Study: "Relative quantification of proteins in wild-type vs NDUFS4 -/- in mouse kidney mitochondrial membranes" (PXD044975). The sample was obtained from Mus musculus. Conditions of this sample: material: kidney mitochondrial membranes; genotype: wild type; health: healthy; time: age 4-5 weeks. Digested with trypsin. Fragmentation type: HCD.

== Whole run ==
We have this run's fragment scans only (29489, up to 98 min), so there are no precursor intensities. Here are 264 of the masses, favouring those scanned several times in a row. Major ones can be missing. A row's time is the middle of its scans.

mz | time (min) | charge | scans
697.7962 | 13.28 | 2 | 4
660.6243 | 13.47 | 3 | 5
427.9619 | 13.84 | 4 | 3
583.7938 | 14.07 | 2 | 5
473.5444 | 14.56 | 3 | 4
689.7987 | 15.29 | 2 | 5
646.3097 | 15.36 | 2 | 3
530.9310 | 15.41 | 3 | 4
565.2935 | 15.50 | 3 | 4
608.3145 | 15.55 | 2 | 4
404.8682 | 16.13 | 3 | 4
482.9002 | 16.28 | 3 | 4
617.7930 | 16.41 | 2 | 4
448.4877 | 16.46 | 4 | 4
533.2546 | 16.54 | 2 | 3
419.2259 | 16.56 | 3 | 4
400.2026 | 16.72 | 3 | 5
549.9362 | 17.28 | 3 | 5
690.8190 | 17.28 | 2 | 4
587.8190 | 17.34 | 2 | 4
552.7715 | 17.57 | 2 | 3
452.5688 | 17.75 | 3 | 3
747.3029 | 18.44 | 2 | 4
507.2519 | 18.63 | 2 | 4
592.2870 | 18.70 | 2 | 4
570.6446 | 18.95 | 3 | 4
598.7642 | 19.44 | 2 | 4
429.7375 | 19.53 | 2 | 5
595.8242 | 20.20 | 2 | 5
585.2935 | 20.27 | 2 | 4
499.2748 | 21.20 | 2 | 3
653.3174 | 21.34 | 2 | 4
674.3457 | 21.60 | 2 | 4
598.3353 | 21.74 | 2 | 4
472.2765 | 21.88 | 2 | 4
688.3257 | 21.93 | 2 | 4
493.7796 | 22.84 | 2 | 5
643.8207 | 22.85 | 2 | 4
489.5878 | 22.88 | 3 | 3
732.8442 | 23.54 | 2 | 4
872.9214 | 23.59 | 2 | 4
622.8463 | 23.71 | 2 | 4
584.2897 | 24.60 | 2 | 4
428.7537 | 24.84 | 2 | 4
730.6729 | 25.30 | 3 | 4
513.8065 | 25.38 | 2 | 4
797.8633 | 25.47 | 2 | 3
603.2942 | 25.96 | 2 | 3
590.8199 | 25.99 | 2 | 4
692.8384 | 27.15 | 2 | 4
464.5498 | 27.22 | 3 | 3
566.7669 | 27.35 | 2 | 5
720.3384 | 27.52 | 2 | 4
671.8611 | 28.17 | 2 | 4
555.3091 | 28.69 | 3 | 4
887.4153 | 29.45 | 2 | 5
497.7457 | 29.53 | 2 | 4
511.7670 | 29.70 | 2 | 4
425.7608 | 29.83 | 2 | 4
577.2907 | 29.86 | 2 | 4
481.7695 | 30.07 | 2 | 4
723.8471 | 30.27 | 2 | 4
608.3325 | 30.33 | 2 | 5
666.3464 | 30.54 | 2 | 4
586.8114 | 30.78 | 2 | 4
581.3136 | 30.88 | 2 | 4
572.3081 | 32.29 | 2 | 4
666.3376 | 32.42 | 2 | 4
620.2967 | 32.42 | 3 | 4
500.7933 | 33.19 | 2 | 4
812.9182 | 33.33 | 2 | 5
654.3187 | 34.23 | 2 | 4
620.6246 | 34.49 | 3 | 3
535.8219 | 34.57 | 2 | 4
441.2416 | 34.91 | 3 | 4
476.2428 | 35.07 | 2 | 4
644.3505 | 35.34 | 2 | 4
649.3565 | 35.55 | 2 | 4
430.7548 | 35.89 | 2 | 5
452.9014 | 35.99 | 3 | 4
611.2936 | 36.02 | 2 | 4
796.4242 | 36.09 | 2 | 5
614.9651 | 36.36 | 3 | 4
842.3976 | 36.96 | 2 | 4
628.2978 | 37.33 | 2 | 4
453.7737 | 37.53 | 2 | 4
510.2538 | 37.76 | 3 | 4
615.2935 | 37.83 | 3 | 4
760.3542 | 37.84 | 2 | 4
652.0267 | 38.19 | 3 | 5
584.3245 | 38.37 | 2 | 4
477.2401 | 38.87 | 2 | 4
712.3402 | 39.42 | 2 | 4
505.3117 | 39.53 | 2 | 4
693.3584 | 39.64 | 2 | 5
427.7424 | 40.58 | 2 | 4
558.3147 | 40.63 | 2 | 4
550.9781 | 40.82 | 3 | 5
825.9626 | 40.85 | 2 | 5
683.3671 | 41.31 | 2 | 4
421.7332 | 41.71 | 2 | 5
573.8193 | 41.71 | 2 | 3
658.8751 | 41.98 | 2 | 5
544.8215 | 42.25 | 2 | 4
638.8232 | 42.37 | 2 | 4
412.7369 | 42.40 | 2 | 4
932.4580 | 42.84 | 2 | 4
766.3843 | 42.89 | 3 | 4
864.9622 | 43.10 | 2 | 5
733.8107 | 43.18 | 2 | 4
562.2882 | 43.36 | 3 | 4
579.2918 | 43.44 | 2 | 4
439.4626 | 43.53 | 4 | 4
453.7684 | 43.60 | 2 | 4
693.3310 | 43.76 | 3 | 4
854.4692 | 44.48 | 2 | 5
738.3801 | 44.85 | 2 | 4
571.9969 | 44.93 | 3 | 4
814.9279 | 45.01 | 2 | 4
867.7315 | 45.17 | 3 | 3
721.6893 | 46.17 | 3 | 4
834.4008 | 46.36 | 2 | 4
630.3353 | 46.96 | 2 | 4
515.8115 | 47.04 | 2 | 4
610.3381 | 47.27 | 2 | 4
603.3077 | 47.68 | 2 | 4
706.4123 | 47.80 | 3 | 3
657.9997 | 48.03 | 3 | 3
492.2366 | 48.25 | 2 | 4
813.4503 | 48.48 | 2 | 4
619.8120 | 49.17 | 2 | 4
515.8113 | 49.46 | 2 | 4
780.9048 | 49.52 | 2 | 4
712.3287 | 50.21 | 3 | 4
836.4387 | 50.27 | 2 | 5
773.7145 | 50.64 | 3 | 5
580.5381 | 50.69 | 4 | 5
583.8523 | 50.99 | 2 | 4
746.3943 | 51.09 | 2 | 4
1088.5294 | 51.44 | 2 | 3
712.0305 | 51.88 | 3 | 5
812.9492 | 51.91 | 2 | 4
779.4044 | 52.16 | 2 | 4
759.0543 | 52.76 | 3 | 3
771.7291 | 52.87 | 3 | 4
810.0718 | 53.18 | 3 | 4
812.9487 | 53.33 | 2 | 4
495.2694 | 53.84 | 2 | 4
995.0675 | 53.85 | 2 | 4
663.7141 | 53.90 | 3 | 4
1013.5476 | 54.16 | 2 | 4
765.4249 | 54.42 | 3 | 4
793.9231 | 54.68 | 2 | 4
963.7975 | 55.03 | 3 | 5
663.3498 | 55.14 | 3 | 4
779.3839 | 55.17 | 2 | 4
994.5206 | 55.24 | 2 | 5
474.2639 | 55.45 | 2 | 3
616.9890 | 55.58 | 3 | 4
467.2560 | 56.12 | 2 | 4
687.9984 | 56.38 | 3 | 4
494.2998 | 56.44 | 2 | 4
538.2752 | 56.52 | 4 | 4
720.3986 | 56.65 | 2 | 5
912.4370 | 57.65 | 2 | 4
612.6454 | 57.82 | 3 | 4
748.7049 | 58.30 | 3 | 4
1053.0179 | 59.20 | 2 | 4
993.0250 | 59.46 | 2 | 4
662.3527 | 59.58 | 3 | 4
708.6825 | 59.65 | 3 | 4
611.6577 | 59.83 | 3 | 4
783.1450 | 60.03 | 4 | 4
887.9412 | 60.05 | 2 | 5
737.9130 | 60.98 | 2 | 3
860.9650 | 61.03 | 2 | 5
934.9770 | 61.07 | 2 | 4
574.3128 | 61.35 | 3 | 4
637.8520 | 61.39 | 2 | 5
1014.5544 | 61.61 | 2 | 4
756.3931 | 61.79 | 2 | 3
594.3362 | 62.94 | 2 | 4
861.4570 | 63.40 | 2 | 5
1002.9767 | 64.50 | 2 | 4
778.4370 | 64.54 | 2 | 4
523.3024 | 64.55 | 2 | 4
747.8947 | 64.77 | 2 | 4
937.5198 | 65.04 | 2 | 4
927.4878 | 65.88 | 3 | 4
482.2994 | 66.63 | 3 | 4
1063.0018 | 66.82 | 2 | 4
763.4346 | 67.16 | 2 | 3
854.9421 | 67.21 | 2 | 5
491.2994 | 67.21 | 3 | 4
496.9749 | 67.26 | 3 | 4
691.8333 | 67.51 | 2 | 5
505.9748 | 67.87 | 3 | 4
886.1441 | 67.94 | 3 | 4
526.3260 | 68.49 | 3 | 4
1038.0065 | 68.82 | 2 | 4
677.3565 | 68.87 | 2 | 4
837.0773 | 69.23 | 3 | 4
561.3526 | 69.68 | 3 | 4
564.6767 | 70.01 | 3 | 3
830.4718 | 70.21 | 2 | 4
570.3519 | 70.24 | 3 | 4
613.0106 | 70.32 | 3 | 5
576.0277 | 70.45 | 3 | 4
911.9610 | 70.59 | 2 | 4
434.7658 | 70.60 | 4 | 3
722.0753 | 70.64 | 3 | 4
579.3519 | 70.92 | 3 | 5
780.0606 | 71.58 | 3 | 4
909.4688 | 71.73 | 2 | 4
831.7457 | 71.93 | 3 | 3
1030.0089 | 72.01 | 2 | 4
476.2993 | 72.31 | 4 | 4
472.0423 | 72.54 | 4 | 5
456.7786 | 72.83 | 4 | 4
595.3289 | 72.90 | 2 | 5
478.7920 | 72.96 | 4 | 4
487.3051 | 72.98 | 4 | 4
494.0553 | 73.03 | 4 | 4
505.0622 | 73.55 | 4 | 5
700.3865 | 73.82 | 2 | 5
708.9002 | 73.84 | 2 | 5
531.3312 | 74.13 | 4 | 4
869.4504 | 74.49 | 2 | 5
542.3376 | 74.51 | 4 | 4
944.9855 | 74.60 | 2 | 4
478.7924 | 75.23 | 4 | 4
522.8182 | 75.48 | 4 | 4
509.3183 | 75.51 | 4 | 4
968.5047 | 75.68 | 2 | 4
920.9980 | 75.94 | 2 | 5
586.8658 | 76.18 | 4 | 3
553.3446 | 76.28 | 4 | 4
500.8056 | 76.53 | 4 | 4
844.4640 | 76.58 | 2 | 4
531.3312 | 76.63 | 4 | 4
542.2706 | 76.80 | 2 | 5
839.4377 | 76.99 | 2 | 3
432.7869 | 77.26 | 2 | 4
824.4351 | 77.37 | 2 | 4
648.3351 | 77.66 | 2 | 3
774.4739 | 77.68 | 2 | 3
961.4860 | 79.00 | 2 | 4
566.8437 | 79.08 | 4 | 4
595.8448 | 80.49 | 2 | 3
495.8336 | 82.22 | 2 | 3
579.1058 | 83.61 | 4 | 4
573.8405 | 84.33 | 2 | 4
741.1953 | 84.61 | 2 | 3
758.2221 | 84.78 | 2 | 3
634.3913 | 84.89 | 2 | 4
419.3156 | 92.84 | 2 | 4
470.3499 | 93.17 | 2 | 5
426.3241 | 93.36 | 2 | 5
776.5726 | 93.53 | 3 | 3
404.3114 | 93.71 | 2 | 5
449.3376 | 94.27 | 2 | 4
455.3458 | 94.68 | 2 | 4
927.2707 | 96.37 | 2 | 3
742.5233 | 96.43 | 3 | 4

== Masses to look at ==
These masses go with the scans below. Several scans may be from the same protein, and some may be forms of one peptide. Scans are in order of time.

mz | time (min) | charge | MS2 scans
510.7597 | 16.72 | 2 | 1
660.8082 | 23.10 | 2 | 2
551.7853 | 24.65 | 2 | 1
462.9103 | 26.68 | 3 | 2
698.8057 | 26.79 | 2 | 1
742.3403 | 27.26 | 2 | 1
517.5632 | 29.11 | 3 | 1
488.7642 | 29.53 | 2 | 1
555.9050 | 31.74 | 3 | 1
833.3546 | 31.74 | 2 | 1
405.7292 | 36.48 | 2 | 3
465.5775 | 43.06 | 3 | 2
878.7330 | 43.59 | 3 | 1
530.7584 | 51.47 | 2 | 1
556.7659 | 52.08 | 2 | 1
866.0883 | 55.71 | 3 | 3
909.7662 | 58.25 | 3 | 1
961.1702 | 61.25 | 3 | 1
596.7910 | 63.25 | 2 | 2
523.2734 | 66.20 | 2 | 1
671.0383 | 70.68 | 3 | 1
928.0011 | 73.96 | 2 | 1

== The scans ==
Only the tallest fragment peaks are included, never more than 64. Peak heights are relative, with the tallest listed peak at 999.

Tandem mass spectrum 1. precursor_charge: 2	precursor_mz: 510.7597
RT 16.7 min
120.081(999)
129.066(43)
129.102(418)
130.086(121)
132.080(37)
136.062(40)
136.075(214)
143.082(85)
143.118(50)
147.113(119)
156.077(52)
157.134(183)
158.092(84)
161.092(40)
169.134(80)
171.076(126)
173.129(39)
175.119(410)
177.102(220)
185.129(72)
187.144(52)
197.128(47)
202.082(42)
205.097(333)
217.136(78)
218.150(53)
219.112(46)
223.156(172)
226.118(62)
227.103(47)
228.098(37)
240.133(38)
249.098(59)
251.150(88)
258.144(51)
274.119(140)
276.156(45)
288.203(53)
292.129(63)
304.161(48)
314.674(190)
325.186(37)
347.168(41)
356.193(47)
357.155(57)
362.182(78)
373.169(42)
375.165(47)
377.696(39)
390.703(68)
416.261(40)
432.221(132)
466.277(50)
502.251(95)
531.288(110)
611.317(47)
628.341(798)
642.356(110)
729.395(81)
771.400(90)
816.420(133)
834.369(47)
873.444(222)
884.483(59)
Proposed peptide: FGSTPVQER - near certain
Peak annotations:
imm(F) 120.08
y1-NH3 158.09
internal-PV-CO 169.13
y1 175.12
a2 177.10
internal-PV 197.13
b2 205.10
b3-H2O 274.12
b3 292.13
y2 304.16
y5++ 314.67
internal-PVQ 325.19
y6-H2O++ 356.19
b4-H2O 375.17
y3 432.22
precursor-NH3++ 502.25
y4 531.29
y5-NH3 611.32
y5 628.34
y6 729.40
y7 816.42
y8 873.44

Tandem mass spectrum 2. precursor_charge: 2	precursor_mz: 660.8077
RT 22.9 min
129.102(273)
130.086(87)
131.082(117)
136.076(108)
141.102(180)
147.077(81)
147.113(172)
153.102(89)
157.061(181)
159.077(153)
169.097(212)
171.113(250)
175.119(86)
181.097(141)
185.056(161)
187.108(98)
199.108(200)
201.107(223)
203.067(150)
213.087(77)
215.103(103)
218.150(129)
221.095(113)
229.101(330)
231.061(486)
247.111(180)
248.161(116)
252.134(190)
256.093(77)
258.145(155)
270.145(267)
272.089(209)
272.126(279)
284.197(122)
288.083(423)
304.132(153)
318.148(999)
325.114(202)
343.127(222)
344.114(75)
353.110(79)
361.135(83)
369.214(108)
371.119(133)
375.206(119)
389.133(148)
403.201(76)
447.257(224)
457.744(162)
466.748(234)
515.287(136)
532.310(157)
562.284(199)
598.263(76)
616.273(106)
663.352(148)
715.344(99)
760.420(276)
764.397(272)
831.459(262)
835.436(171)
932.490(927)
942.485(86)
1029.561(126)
Proposed peptide: DDGTPATMSQVAK - near certain
Peak annotations:
y1-H2O 129.10
y1-NH3 130.09
y1 147.11
a2 203.07
y2 218.15
b2 231.06
internal-TPA-H2O 252.13
internal-TPA 270.15
b3 288.08
internal-ATM 304.13
a4 361.14
b4-H2O 371.12
b4 389.13
y9-H2O++ 457.74
y9++ 466.75
y5-NH3 515.29
y5 532.31
internal-PATMSQ 616.27
y6 663.35
y7 764.40
y8 835.44
y9 932.49

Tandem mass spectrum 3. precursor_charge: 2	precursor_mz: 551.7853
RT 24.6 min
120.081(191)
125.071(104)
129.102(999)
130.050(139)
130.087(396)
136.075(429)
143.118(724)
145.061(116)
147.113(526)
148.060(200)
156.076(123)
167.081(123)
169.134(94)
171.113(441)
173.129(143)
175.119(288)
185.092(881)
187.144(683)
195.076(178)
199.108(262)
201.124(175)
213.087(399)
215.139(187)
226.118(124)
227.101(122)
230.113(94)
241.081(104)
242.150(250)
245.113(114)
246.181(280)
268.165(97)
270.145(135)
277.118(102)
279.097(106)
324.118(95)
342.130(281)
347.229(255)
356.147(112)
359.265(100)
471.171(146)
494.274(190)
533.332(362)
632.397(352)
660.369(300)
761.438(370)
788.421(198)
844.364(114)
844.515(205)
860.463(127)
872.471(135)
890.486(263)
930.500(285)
Proposed peptide: DPEEVSVTVK - near certain
Peak annotations:
y1-H2O 129.10
y1-NH3 130.09
y1 147.11
a2 185.09
b2-H2O 195.08
b2 213.09
y2 246.18
b3-H2O 324.12
b3 342.13
y3 347.23
internal-PEE 356.15
b4 471.17
y9++ 494.27
y5 533.33
y6 632.40
y7 761.44
y8-H2O 872.47
y8 890.49

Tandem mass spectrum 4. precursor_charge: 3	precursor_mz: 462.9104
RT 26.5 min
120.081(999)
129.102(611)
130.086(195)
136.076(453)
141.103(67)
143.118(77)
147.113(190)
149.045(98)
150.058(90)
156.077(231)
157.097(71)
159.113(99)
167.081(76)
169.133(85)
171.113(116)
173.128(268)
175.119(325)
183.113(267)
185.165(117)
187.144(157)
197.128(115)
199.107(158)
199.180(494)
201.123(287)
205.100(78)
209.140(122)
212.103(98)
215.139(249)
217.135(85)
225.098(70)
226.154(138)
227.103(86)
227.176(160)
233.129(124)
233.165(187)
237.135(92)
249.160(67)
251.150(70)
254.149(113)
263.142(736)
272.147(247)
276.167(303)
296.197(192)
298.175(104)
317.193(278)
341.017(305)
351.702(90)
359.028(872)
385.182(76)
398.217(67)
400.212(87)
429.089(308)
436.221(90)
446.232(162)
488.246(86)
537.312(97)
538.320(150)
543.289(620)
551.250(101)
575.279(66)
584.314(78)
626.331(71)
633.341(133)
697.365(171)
Proposed peptide: FPKPYPNPEAAR - likely
Peak annotations:
imm(F) 120.08
imm(Y) 136.08
y1 175.12
a2 217.14
y5-H2O++ 263.14
y5++ 272.15
y3 317.19
y4 446.23
y5 543.29
b5 633.34
internal-PKPYPN 697.37

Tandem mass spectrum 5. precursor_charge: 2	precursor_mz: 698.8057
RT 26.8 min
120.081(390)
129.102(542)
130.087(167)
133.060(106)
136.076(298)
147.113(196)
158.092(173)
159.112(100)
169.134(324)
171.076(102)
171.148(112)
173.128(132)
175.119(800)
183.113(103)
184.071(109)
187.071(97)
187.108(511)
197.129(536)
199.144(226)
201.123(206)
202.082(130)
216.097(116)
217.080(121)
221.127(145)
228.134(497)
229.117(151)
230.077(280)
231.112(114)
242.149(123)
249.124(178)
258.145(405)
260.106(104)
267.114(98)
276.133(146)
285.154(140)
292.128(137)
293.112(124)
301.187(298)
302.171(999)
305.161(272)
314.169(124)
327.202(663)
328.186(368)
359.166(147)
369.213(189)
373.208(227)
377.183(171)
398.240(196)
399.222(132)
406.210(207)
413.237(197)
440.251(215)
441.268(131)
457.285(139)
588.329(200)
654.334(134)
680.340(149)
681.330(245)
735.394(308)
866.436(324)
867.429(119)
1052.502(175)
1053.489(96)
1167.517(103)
Proposed peptide: NDDGEMFMRPGK - near certain
Peak annotations:
imm(F) 120.08
y1-H2O 129.10
y1-NH3 130.09
y1 147.11
y2-NH3 187.11
a2 202.08
b2 230.08
y3 301.19
y4 457.29
y5 588.33
y6 735.39
y7 866.44
y9 1052.50
y10 1167.52

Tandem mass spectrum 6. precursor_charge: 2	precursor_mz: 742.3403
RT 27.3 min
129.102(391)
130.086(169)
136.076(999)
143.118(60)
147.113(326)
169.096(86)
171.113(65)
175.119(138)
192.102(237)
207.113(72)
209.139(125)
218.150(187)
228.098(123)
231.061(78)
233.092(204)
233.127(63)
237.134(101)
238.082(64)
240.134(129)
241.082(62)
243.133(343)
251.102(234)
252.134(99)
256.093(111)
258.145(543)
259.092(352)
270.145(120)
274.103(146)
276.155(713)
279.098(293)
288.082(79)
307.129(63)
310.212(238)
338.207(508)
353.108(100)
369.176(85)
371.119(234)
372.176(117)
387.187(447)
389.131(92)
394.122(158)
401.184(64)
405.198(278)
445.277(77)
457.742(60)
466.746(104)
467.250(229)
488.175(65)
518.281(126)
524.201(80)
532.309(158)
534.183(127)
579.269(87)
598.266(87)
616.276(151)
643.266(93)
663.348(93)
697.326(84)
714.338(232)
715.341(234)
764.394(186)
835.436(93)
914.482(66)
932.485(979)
Relative to scan 2, the neutral mass is about 163.07 Da heavier. Shared peaks include scan 2's y1, y2, y5, y6, y7, y8, y9 and y9++. Shifted by that mass: that scan's b2 to 394.12 (b3 here).
Proposed peptide: YDDGTPATMSQVAK - near certain
Peak annotations:
y1-H2O 129.10
y1-NH3 130.09
imm(Y) 136.08
y1 147.11
y2 218.15
a2 251.10
internal-TPA-H2O 252.13
internal-DGT-H2O 256.09
internal-TPA 270.15
internal-DGT 274.10
b2 279.10
internal-DDG 288.08
internal-DDGT 389.13
b3 394.12
internal-PATM 401.18
y4 445.28
y9-H2O++ 457.74
y9++ 466.75
y5 532.31
b5-H2O 534.18
internal-PATMSQ 616.28
y6 663.35
y7 764.39
y8 835.44
y9-H2O 914.48
y9 932.49

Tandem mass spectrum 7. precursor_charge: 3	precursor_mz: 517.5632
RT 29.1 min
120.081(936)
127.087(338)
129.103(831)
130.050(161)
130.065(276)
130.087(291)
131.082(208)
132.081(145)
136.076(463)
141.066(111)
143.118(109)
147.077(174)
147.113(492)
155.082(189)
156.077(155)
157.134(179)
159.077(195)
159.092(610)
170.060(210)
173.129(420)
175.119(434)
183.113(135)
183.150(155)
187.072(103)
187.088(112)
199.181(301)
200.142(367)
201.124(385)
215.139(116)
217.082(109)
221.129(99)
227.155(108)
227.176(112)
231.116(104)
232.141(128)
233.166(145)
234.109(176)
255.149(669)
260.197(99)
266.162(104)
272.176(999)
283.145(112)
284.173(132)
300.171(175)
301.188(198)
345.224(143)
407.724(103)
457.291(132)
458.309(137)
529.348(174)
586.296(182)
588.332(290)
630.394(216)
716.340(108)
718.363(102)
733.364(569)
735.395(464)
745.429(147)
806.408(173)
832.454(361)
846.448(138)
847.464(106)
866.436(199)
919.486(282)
Compared with scan 5, this peptide measures about 154.07 Da heavier. The peaks in common include scan 5's y1, y3, y4, y5, y6 and y7.
Proposed peptide: GPNDDGEMFMRPGK - near certain
Peak annotations:
imm(F) 120.08
a2 127.09
y1-H2O 129.10
y1-NH3 130.09
y1 147.11
b2 155.08
y3 301.19
y4 457.29
y5 588.33
y6-NH3 718.36
y6 735.40
y7 866.44

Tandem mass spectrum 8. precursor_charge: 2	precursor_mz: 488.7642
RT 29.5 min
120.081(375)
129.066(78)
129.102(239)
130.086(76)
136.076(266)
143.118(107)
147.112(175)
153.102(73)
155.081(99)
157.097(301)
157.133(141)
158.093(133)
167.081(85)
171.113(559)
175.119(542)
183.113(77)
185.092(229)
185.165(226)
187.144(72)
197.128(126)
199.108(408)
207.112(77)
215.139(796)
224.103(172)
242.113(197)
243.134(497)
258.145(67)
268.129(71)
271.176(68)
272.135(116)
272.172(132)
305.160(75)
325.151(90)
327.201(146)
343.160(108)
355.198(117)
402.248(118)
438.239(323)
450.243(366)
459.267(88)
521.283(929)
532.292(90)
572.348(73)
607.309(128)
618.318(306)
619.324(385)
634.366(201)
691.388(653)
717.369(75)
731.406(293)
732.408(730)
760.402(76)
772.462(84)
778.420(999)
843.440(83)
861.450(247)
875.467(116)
Proposed peptide: TPSGIAGAFR - near certain
Peak annotations:
imm(F) 120.08
internal-AG 129.07
internal-PS-CO 157.10
y1-NH3 158.09
internal-PS-H2O 167.08
a2 171.11
y1 175.12
internal-PS 185.09
b2 199.11
internal-PSG-H2O 224.10
internal-PSG 242.11
a3 258.15
b3-H2O 268.13
y2-NH3 305.16
b4-H2O 325.15
b4 343.16
internal-PSGI 355.20
y9++ 438.24
y4 450.24
y5 521.28
y6 634.37
y7 691.39
y8-H2O 760.40
y8 778.42
y9 875.47

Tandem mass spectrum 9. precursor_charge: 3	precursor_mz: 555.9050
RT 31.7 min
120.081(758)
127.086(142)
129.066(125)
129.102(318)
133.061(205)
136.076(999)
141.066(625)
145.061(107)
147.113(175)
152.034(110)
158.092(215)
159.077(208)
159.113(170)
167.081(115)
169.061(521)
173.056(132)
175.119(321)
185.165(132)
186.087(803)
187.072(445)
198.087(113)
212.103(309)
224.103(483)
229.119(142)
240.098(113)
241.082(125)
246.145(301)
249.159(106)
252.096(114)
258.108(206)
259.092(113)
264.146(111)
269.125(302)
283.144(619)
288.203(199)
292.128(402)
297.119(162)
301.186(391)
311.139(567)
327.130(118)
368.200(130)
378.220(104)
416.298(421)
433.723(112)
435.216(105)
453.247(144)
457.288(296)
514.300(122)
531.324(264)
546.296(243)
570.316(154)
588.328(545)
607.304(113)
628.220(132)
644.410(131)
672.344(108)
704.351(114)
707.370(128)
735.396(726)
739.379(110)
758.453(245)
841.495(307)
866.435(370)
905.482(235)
Compared with scan 7, this peptide measures about 115.03 Da heavier. The peaks in common include scan 7's y1, y3, y4, y5, y6 and y7.
Proposed peptide: DGPNDDGEMFMRPGK - near certain
Peak annotations:
imm(F) 120.08
y1-H2O 129.10
a2 145.06
y1 147.11
b2 173.06
b3-H2O 252.10
internal-GPN 269.13
y3 301.19
internal-PND 327.13
y6++ 368.20
y7++ 433.72
internal-FMR 435.22
y4 457.29
y5 588.33
internal-PNDDGE 628.22
y6 735.40
y7 866.44

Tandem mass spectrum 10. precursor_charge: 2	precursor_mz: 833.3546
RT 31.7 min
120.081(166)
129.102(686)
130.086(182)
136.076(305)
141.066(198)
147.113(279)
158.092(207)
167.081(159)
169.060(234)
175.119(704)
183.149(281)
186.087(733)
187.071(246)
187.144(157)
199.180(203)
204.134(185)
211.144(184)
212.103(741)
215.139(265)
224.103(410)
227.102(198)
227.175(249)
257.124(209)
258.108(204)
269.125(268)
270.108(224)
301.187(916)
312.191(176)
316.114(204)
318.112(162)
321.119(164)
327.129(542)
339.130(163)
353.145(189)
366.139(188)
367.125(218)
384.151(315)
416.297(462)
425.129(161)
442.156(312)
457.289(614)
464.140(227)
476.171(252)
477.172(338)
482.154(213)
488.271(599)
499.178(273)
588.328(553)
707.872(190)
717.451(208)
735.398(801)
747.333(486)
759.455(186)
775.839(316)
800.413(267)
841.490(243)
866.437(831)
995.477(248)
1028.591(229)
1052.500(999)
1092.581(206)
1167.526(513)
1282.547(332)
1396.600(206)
Same neutral mass as scan 9, at another charge and at about the same time. The peaks in common include that scan's y1, y3, y4, y5, y6 and y7.
Proposed peptide: DGPNDDGEMFMRPGK - near certain
Peak annotations:
imm(F) 120.08
y1-H2O 129.10
y1-NH3 130.09
y1 147.11
internal-GE-H2O 169.06
internal-GE 187.07
y2 204.13
internal-PN 212.10
internal-GPN 269.13
b3 270.11
y3 301.19
internal-GEM 318.11
internal-PND 327.13
b4-H2O 366.14
b4-NH3 367.13
b4 384.15
internal-PNDD 442.16
y4 457.29
b5-NH3 482.15
b5 499.18
y5 588.33
y6 735.40
y13++ 747.33
y14++ 775.84
y7 866.44
y8 995.48
y9 1052.50
y10 1167.53
y11 1282.55
y12 1396.60

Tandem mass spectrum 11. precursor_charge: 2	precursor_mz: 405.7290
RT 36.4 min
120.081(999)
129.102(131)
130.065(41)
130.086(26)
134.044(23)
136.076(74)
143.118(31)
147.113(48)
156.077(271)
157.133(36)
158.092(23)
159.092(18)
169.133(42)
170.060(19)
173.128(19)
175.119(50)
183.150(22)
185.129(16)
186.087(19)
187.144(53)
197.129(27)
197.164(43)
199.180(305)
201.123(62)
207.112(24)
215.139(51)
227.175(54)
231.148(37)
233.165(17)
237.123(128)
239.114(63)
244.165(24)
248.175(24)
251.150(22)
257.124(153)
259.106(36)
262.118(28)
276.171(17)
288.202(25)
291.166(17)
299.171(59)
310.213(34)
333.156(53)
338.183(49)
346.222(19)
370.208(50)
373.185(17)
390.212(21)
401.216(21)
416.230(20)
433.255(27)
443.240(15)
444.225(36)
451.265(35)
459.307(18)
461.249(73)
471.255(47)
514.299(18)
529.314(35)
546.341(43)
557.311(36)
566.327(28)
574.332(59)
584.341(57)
Proposed peptide: no reliable match

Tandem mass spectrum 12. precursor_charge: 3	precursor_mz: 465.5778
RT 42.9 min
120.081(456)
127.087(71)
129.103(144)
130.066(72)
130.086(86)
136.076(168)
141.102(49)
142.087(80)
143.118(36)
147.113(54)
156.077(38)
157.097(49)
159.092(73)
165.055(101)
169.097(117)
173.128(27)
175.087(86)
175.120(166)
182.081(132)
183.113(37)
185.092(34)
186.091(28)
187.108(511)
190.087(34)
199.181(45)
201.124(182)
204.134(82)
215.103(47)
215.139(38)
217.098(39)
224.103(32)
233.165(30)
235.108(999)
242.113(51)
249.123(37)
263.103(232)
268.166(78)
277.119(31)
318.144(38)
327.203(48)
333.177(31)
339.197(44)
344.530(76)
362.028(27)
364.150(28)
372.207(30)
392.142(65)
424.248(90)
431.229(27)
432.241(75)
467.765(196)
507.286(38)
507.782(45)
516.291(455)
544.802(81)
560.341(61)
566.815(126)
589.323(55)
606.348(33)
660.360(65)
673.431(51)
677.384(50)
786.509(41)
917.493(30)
Proposed peptide: DFTPSGIAGAFRR - near certain
Peak annotations:
imm(F) 120.08
internal-PS-CO 157.10
y1 175.12
internal-PS 185.09
internal-PSG-H2O 224.10
a2 235.11
internal-PSG 242.11
internal-FT 249.12
b2 263.10
y6++ 339.20
y10+++ 344.53
b3 364.15
y8++ 424.25
y9++ 467.77
y10-H2O++ 507.29
y10-NH3++ 507.78
y10++ 516.29
y11++ 566.82
y5-NH3 589.32
y5 606.35
y6-NH3 660.36
y6 677.38
y9-NH3 917.49

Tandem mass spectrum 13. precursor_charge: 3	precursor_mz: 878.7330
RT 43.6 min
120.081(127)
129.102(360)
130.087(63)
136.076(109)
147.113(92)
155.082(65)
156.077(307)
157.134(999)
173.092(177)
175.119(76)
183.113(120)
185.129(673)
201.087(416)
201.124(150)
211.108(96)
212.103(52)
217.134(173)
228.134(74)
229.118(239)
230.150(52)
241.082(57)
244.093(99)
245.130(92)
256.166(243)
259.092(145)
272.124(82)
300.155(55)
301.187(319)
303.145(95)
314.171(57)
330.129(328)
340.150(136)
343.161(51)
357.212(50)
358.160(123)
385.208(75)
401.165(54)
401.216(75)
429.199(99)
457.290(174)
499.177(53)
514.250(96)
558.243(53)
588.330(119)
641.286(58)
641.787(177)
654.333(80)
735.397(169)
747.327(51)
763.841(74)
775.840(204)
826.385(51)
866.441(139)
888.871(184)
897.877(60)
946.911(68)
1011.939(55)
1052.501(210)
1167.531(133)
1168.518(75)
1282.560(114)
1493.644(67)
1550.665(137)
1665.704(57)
Relative to scan 10, the neutral mass is about 968.48 Da heavier. Recurring here: that scan's y5, y6, y7, y9, y10, y11, y13++ and y14++.
Proposed peptide: ALAEEVEVQDGPNDDGEMFMRPGK - near certain
Peak annotations:
imm(F) 120.08
y1-H2O 129.10
y1-NH3 130.09
y1 147.11
internal-GP 155.08
a2 157.13
internal-AE-CO 173.09
b2 185.13
internal-AE 201.09
internal-EV-CO 201.12
internal-EV-H2O 211.11
internal-PN 212.10
internal-VQ 228.13
internal-EV 229.12
internal-EE-H2O 241.08
internal-QD 244.09
b3 256.17
internal-EE 259.09
y3 301.19
internal-LAE 314.17
internal-AEE 330.13
internal-EEV-H2O 340.15
internal-VQD 343.16
a4 357.21
internal-EEV 358.16
b4 385.21
internal-AEEV 429.20
y4 457.29
internal-PNDDG 499.18
b5 514.25
y5 588.33
y11++ 641.79
y6 735.40
y13++ 747.33
y14++ 775.84
y7 866.44
y16-NH3++ 888.87
y17++ 946.91
y9 1052.50
y10 1167.53
y11 1282.56
y13 1493.64
y14 1550.67
y15 1665.70

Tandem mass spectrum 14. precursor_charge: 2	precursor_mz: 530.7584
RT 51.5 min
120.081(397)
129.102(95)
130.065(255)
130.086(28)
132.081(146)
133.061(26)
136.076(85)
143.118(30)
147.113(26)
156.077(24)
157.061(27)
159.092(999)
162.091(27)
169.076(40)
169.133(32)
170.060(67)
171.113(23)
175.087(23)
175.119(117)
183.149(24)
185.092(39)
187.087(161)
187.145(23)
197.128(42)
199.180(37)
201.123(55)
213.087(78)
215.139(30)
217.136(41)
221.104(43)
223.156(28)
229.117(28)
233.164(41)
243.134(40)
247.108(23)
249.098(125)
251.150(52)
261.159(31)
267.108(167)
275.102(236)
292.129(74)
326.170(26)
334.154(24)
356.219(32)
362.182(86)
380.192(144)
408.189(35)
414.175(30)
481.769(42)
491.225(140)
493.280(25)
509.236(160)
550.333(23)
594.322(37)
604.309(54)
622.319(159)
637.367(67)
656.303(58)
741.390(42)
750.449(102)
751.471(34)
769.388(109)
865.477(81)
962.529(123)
Proposed peptide: EHLELFWS - very likely
Peak annotations:
imm(F) 120.08
imm(W) 159.09
internal-LE-CO 215.14
internal-HL-CO 223.16
internal-LF-CO 233.16
internal-LE 243.13
b2-H2O 249.10
internal-HL 251.15
internal-LF 261.16
b2 267.11
y2 292.13
internal-FW 334.15
internal-LEL 356.22
b3-H2O 362.18
b3 380.19
b4-H2O 491.23
internal-HLEL 493.28
b4 509.24
a5 594.32
b5-H2O 604.31
b5 622.32
a6 741.39
b6 769.39

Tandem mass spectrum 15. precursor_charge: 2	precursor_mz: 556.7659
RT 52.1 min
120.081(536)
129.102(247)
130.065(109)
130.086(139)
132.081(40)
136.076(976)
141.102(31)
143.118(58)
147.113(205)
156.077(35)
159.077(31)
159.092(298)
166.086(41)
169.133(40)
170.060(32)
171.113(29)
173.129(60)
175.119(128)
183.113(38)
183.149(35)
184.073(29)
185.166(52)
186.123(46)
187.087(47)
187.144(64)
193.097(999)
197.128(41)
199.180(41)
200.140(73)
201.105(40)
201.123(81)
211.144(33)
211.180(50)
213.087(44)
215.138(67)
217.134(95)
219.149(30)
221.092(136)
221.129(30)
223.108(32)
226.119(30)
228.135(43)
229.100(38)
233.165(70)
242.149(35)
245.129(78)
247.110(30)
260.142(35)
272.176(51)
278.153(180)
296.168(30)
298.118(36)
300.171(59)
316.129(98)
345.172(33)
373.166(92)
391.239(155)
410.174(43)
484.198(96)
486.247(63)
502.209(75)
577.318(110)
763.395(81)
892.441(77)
Proposed peptide: GYEWWLMK - near certain
Peak annotations:
y1-H2O 129.10
y1-NH3 130.09
imm(Y) 136.08
y1 147.11
imm(W) 159.09
a2 193.10
b2 221.09
y2-H2O 260.14
internal-WL-CO 272.18
y2 278.15
internal-EW-H2O 298.12
internal-WL 300.17
internal-EW 316.13
internal-WW-CO 345.17
internal-WW 373.17
y3 391.24
internal-EWW-H2O 484.20
internal-WWL 486.25
internal-EWW 502.21
y4 577.32
y5 763.40
y6 892.44

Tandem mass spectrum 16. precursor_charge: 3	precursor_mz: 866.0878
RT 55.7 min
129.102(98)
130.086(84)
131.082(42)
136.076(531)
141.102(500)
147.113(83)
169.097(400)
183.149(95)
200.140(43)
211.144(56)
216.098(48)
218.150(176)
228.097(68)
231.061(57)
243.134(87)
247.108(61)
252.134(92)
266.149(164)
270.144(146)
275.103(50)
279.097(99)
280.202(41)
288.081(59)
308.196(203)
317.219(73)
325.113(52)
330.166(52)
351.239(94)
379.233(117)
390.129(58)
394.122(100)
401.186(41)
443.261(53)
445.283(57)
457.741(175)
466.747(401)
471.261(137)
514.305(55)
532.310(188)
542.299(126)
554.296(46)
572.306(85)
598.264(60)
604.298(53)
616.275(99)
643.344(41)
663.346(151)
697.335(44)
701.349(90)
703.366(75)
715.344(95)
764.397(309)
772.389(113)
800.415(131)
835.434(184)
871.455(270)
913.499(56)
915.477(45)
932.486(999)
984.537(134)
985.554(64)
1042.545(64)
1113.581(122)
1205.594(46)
Against scan 6, the neutral mass is about 1112.58 Da heavier. Shared peaks include scan 6's y1, y2, y5, y6, y7, y8, y9 and y9++.
Proposed peptide: APPIYTEVLEYDDGTPATMSQVAK - near certain
Peak annotations:
y1-H2O 129.10
y1-NH3 130.09
imm(Y) 136.08
a2 141.10
y1 147.11
b2 169.10
internal-PI-CO 183.15
y2-H2O 200.14
internal-PI 211.14
internal-SQ 216.10
y2 218.15
internal-DD 231.06
internal-LE 243.13
internal-TPA-H2O 252.13
b3 266.15
internal-TPA 270.14
internal-YD 279.10
internal-DDG 288.08
internal-PPI 308.20
y3 317.22
internal-TEV 330.17
a4 351.24
b4 379.23
internal-YDD 394.12
internal-PATM 401.19
y9-H2O++ 457.74
y9++ 466.75
internal-PPIY 471.26
a5 514.31
y5 532.31
b5 542.30
internal-PPIYT 572.31
internal-PIYTE 604.30
internal-PATMSQ 616.28
b6 643.34
y6 663.35
internal-PPIYTE 701.35
internal-PIYTEV 703.37
y7 764.40
b7 772.39
y8 835.43
b8 871.46
y9 932.49
b9 984.54
b10 1113.58
y12 1205.59

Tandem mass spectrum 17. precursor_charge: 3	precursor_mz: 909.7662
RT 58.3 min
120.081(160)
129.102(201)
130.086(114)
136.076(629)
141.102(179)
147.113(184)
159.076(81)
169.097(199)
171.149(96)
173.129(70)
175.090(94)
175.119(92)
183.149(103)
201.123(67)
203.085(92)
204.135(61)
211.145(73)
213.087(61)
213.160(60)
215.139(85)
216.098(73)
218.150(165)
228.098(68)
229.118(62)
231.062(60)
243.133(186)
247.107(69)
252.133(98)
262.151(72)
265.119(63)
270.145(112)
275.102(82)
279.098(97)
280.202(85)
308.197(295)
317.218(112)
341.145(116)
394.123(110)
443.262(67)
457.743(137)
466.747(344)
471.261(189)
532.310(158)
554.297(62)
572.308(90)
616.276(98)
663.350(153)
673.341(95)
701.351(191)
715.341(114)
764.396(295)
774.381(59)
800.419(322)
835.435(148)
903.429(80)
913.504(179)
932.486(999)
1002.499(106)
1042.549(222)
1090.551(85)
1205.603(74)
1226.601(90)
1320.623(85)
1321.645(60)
Compared with scan 16, the neutral mass is about 131.04 Da heavier. The peaks in common include scan 16's y2, y3, y5, y6, y7, y8, y9 and y9++. Moved by the same mass: that scan's b5 to 673.34 (b6 here), b6 to 774.38 (b7 here), b7 to 903.43 (b8 here), b8 to 1002.50 (b9 here).
Proposed peptide: MAPPIYTEVLEYDDGTPATMSQVAK - near certain
Peak annotations:
y1-H2O 129.10
y1-NH3 130.09
imm(Y) 136.08
internal-AP-CO 141.10
y1 147.11
internal-GT 159.08
internal-AP 169.10
a2 175.09
internal-PI-CO 183.15
y2-NH3 201.12
b2 203.09
internal-PI 211.15
internal-VL 213.16
internal-LE-CO 215.14
internal-SQ 216.10
y2 218.15
internal-EV 229.12
internal-DD 231.06
internal-LE 243.13
internal-YT-H2O 247.11
internal-TPA-H2O 252.13
internal-YT 265.12
internal-TPA 270.15
internal-YD 279.10
internal-PPI 308.20
y3 317.22
internal-YDD 394.12
y9-H2O++ 457.74
y9++ 466.75
internal-PPIY 471.26
y5 532.31
internal-PPIYT 572.31
internal-PATMSQ 616.28
y6 663.35
b6 673.34
internal-PPIYTE 701.35
y7 764.40
b7 774.38
y8 835.44
b8 903.43
y9 932.49
b9 1002.50
y11 1090.55
b11-H2O 1226.60
y13 1320.62

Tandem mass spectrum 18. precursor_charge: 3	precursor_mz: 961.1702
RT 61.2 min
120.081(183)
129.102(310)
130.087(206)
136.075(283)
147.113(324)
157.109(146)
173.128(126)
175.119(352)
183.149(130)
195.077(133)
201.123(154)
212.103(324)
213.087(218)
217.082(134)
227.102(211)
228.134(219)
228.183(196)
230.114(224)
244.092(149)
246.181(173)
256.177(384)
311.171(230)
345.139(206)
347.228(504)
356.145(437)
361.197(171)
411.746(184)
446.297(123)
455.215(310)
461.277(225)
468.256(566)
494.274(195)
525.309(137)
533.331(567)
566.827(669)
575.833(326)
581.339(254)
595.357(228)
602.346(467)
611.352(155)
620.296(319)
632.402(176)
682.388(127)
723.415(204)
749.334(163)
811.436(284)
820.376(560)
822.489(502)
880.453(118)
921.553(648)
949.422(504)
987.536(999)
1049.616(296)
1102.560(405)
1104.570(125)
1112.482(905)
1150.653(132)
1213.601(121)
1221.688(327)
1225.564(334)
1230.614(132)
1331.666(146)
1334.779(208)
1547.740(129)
Relative to scan 3, the neutral mass is about 1778.93 Da heavier. The peaks in common include that scan's y1, y2, y3, y5, y6 and y9++.
Proposed peptide: RPLIDQVVQTALSETQDPEEVSVTVK - very likely
Peak annotations:
y1-H2O 129.10
y1-NH3 130.09
y1 147.11
internal-LS-CO 173.13
b3-H2O++ 175.12
internal-LS 201.12
internal-QT-H2O 212.10
internal-DP 213.09
internal-SE 217.08
internal-PE 227.10
internal-QV 228.13
internal-QT 230.11
internal-DQ 244.09
y2 246.18
internal-TQD 345.14
y3 347.23
internal-PEE 356.15
b7++ 411.75
y4 446.30
internal-PEEV 455.22
b8++ 461.28
y9++ 494.27
b9++ 525.31
y5 533.33
b10-H2O++ 566.83
b10++ 575.83
b5 595.36
b11-H2O++ 602.35
b11++ 611.35
y6 632.40
b6 723.42
b7 822.49
b8 921.55
y9 987.54
b9 1049.62
y10 1102.56
b10 1150.65
y11-NH3 1213.60
b11 1221.69
y11 1230.61
y12 1331.67
b12 1334.78
y14 1547.74

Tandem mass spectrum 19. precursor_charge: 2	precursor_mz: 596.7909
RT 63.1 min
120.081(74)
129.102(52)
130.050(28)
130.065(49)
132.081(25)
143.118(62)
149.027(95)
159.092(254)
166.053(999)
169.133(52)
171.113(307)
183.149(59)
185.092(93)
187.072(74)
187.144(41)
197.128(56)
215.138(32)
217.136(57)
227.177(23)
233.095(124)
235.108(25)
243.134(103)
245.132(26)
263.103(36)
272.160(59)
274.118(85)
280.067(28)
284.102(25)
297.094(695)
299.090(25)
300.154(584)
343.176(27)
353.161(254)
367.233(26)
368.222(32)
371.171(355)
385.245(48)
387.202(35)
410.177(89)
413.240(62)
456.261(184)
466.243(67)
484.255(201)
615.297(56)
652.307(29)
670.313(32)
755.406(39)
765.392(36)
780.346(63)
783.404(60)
Proposed peptide: LGELPSWIMM(ox) - near certain
Peak annotations:
a2 143.12
imm(W) 159.09
y1 166.05
b2 171.11
internal-PS 185.09
internal-GE 187.07
internal-EL-CO 215.14
internal-IM-CO 217.14
y2-CH4SO 233.10
internal-EL 243.13
internal-IM 245.13
a3 272.16
internal-SW 274.12
y2 297.09
b3 300.15
internal-PSW-H2O 353.16
internal-PSW 371.17
a4 385.25
internal-SWI 387.20
y3 410.18
b4 413.24
internal-LPSW 484.26
internal-PSWIM 615.30
a7 755.41
b7-H2O 765.39
y6 780.35
b7 783.40

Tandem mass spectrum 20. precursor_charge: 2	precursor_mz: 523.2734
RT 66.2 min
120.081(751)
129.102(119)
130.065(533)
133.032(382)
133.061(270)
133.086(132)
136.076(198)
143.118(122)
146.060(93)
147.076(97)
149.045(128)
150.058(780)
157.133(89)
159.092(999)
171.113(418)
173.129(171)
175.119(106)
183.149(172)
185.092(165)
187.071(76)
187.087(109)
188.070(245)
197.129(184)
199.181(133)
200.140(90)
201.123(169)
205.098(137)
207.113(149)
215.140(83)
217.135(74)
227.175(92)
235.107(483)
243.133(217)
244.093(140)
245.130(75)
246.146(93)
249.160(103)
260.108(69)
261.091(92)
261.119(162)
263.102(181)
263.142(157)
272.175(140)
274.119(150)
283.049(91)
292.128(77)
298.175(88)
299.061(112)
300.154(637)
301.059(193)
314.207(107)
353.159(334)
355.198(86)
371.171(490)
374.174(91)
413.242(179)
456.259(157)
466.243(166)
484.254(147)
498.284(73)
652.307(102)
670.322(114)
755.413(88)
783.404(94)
Relative to scan 19, the neutral mass is about 147.03 Da lighter. Shared peaks include that scan's b2, b3, b4 and b7. Shifted by that mass: scan 19's y2 to 150.06 (y1 here), y3 to 263.14 (y2 here).
Proposed peptide: LGELPSWIM - near certain
Peak annotations:
a2 143.12
y1 150.06
imm(W) 159.09
b2 171.11
y2-H2O 245.13
y2 263.14
internal-LPS 298.18
b3 300.15
internal-PSW-H2O 353.16
internal-PSW 371.17
b4 413.24
internal-LPSW 484.25
a7 755.41
b7 783.40

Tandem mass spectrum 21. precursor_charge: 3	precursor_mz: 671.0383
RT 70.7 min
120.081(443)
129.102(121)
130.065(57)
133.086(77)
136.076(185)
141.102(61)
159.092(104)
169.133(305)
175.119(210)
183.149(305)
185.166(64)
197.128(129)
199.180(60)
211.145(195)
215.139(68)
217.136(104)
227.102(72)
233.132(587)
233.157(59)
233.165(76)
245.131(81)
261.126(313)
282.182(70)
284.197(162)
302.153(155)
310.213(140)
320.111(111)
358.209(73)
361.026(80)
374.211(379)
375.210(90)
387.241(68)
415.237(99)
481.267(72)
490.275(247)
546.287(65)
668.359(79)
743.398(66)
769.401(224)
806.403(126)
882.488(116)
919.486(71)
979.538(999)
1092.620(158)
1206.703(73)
Proposed peptide: M(ox)LLMMGLLLPLTYAMKR - very likely
Peak annotations:
imm(Y) 136.08
y1 175.12
internal-LP-CO 183.15
b2-CH4SO 197.13
internal-LP 211.15
internal-LT 215.14
internal-LM-CO 217.14
a2 233.13
internal-LM 245.13
b2 261.13
internal-GLL 284.20
internal-MGL 302.15
b3-CH4SO 310.21
internal-MMG 320.11
b3 374.21
internal-MGLL 415.24
y8-H2O++ 481.27
y8++ 490.28
y5 668.36
y6 769.40
b7 806.40
y7 882.49
b8 919.49
y8 979.54
y9 1092.62

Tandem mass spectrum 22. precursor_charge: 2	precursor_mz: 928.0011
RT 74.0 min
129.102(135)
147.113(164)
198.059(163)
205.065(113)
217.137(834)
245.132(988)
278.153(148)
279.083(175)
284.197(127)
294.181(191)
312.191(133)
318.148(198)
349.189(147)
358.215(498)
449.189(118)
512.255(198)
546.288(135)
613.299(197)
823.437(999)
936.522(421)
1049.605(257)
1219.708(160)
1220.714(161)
Relative to scan 21, the neutral mass is about 156.11 Da lighter. Moved by the same mass: that scan's y5 to 512.26 (y4 here), y6 to 613.30 (y5 here), y8 to 823.44 (y7 here), y9 to 936.52 (y8 here).
Proposed peptide: MLLMM(ox)GLLLPLTYAMK - likely; MLLM(ox)MGLLLPLTYAMK - long shot
Peak annotations under the best match:
y1-H2O 129.10
y1 147.11
internal-M(ox)G 205.07
a2 217.14
b2 245.13
y2 278.15
internal-MM(ox) 279.08
internal-GLL 284.20
internal-PLT-H2O 294.18
internal-PLT 312.19
internal-M(ox)GL 318.15
y3 349.19
b3 358.22
internal-LMM(ox)G 449.19
y4 512.26
internal-PLTYA 546.29
y5 613.30
y7 823.44
y8 936.52
y9 1049.61
y11 1219.71
y11 isotope 1220.71

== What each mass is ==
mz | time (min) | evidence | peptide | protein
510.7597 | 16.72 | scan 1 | FGSTPVQER | Vnn1
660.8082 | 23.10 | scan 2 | DDGTPATMSQVAK | Cyc1
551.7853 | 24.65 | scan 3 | DPEEVSVTVK | Cltc
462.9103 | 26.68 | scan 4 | FPKPYPNPEAAR (uncertain) | Cyc1, if the peptide is right
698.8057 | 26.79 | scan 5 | NDDGEMFMRPGK | Cyc1
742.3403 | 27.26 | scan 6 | YDDGTPATMSQVAK | Cyc1
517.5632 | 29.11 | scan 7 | GPNDDGEMFMRPGK | Cyc1
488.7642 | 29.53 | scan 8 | TPSGIAGAFR | Atp5mf
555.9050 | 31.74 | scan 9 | DGPNDDGEMFMRPGK | Cyc1
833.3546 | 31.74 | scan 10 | DGPNDDGEMFMRPGK | Cyc1
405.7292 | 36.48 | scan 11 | unknown | -
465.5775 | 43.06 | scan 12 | DFTPSGIAGAFRR | Atp5mf
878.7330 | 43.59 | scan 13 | ALAEEVEVQDGPNDDGEMFMRPGK | Cyc1
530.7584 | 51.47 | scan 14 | EHLELFWS | Cltc
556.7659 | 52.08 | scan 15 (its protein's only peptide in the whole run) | GYEWWLMK | Galc (rests on one peptide)
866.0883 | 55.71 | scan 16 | APPIYTEVLEYDDGTPATMSQVAK | Cyc1
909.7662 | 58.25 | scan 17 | MAPPIYTEVLEYDDGTPATMSQVAK | Cyc1
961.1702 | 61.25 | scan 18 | RPLIDQVVQTALSETQDPEEVSVTVK | Cltc
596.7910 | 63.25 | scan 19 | LGELPSWIMM(ox) | Atp5mf
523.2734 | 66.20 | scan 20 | LGELPSWIM | Atp5mf
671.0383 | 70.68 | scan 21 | M(ox)LLMMGLLLPLTYAMKR | Cyc1
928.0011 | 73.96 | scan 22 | MLLMM(ox)GLLLPLTYAMK (site uncertain) | Cyc1

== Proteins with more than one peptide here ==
- Scans 2, 5, 6, 7, 9, 10, 13, 16, 17, 21 and 22: 10 peptides of Cytochrome c1, heme protein, mitochondrial (Cyc1, Q9D0M3). These scans cover residues 147-170, 244-268 and 292-308 of its 325 residues. Scan 4 may belong here too.
- Scans 3, 14 and 18: 3 peptides of Clathrin heavy chain 1 (Cltc, Q68FD5). These scans cover residues 968-993 and 1334-1341 of its 1675 residues.
- Scans 8, 12, 19 and 20: 4 peptides of ATP synthase F(0) complex subunit f, mitochondrial (Atp5mf, P56135). These scans cover residues 17-26 and 28-40 of its 88 residues.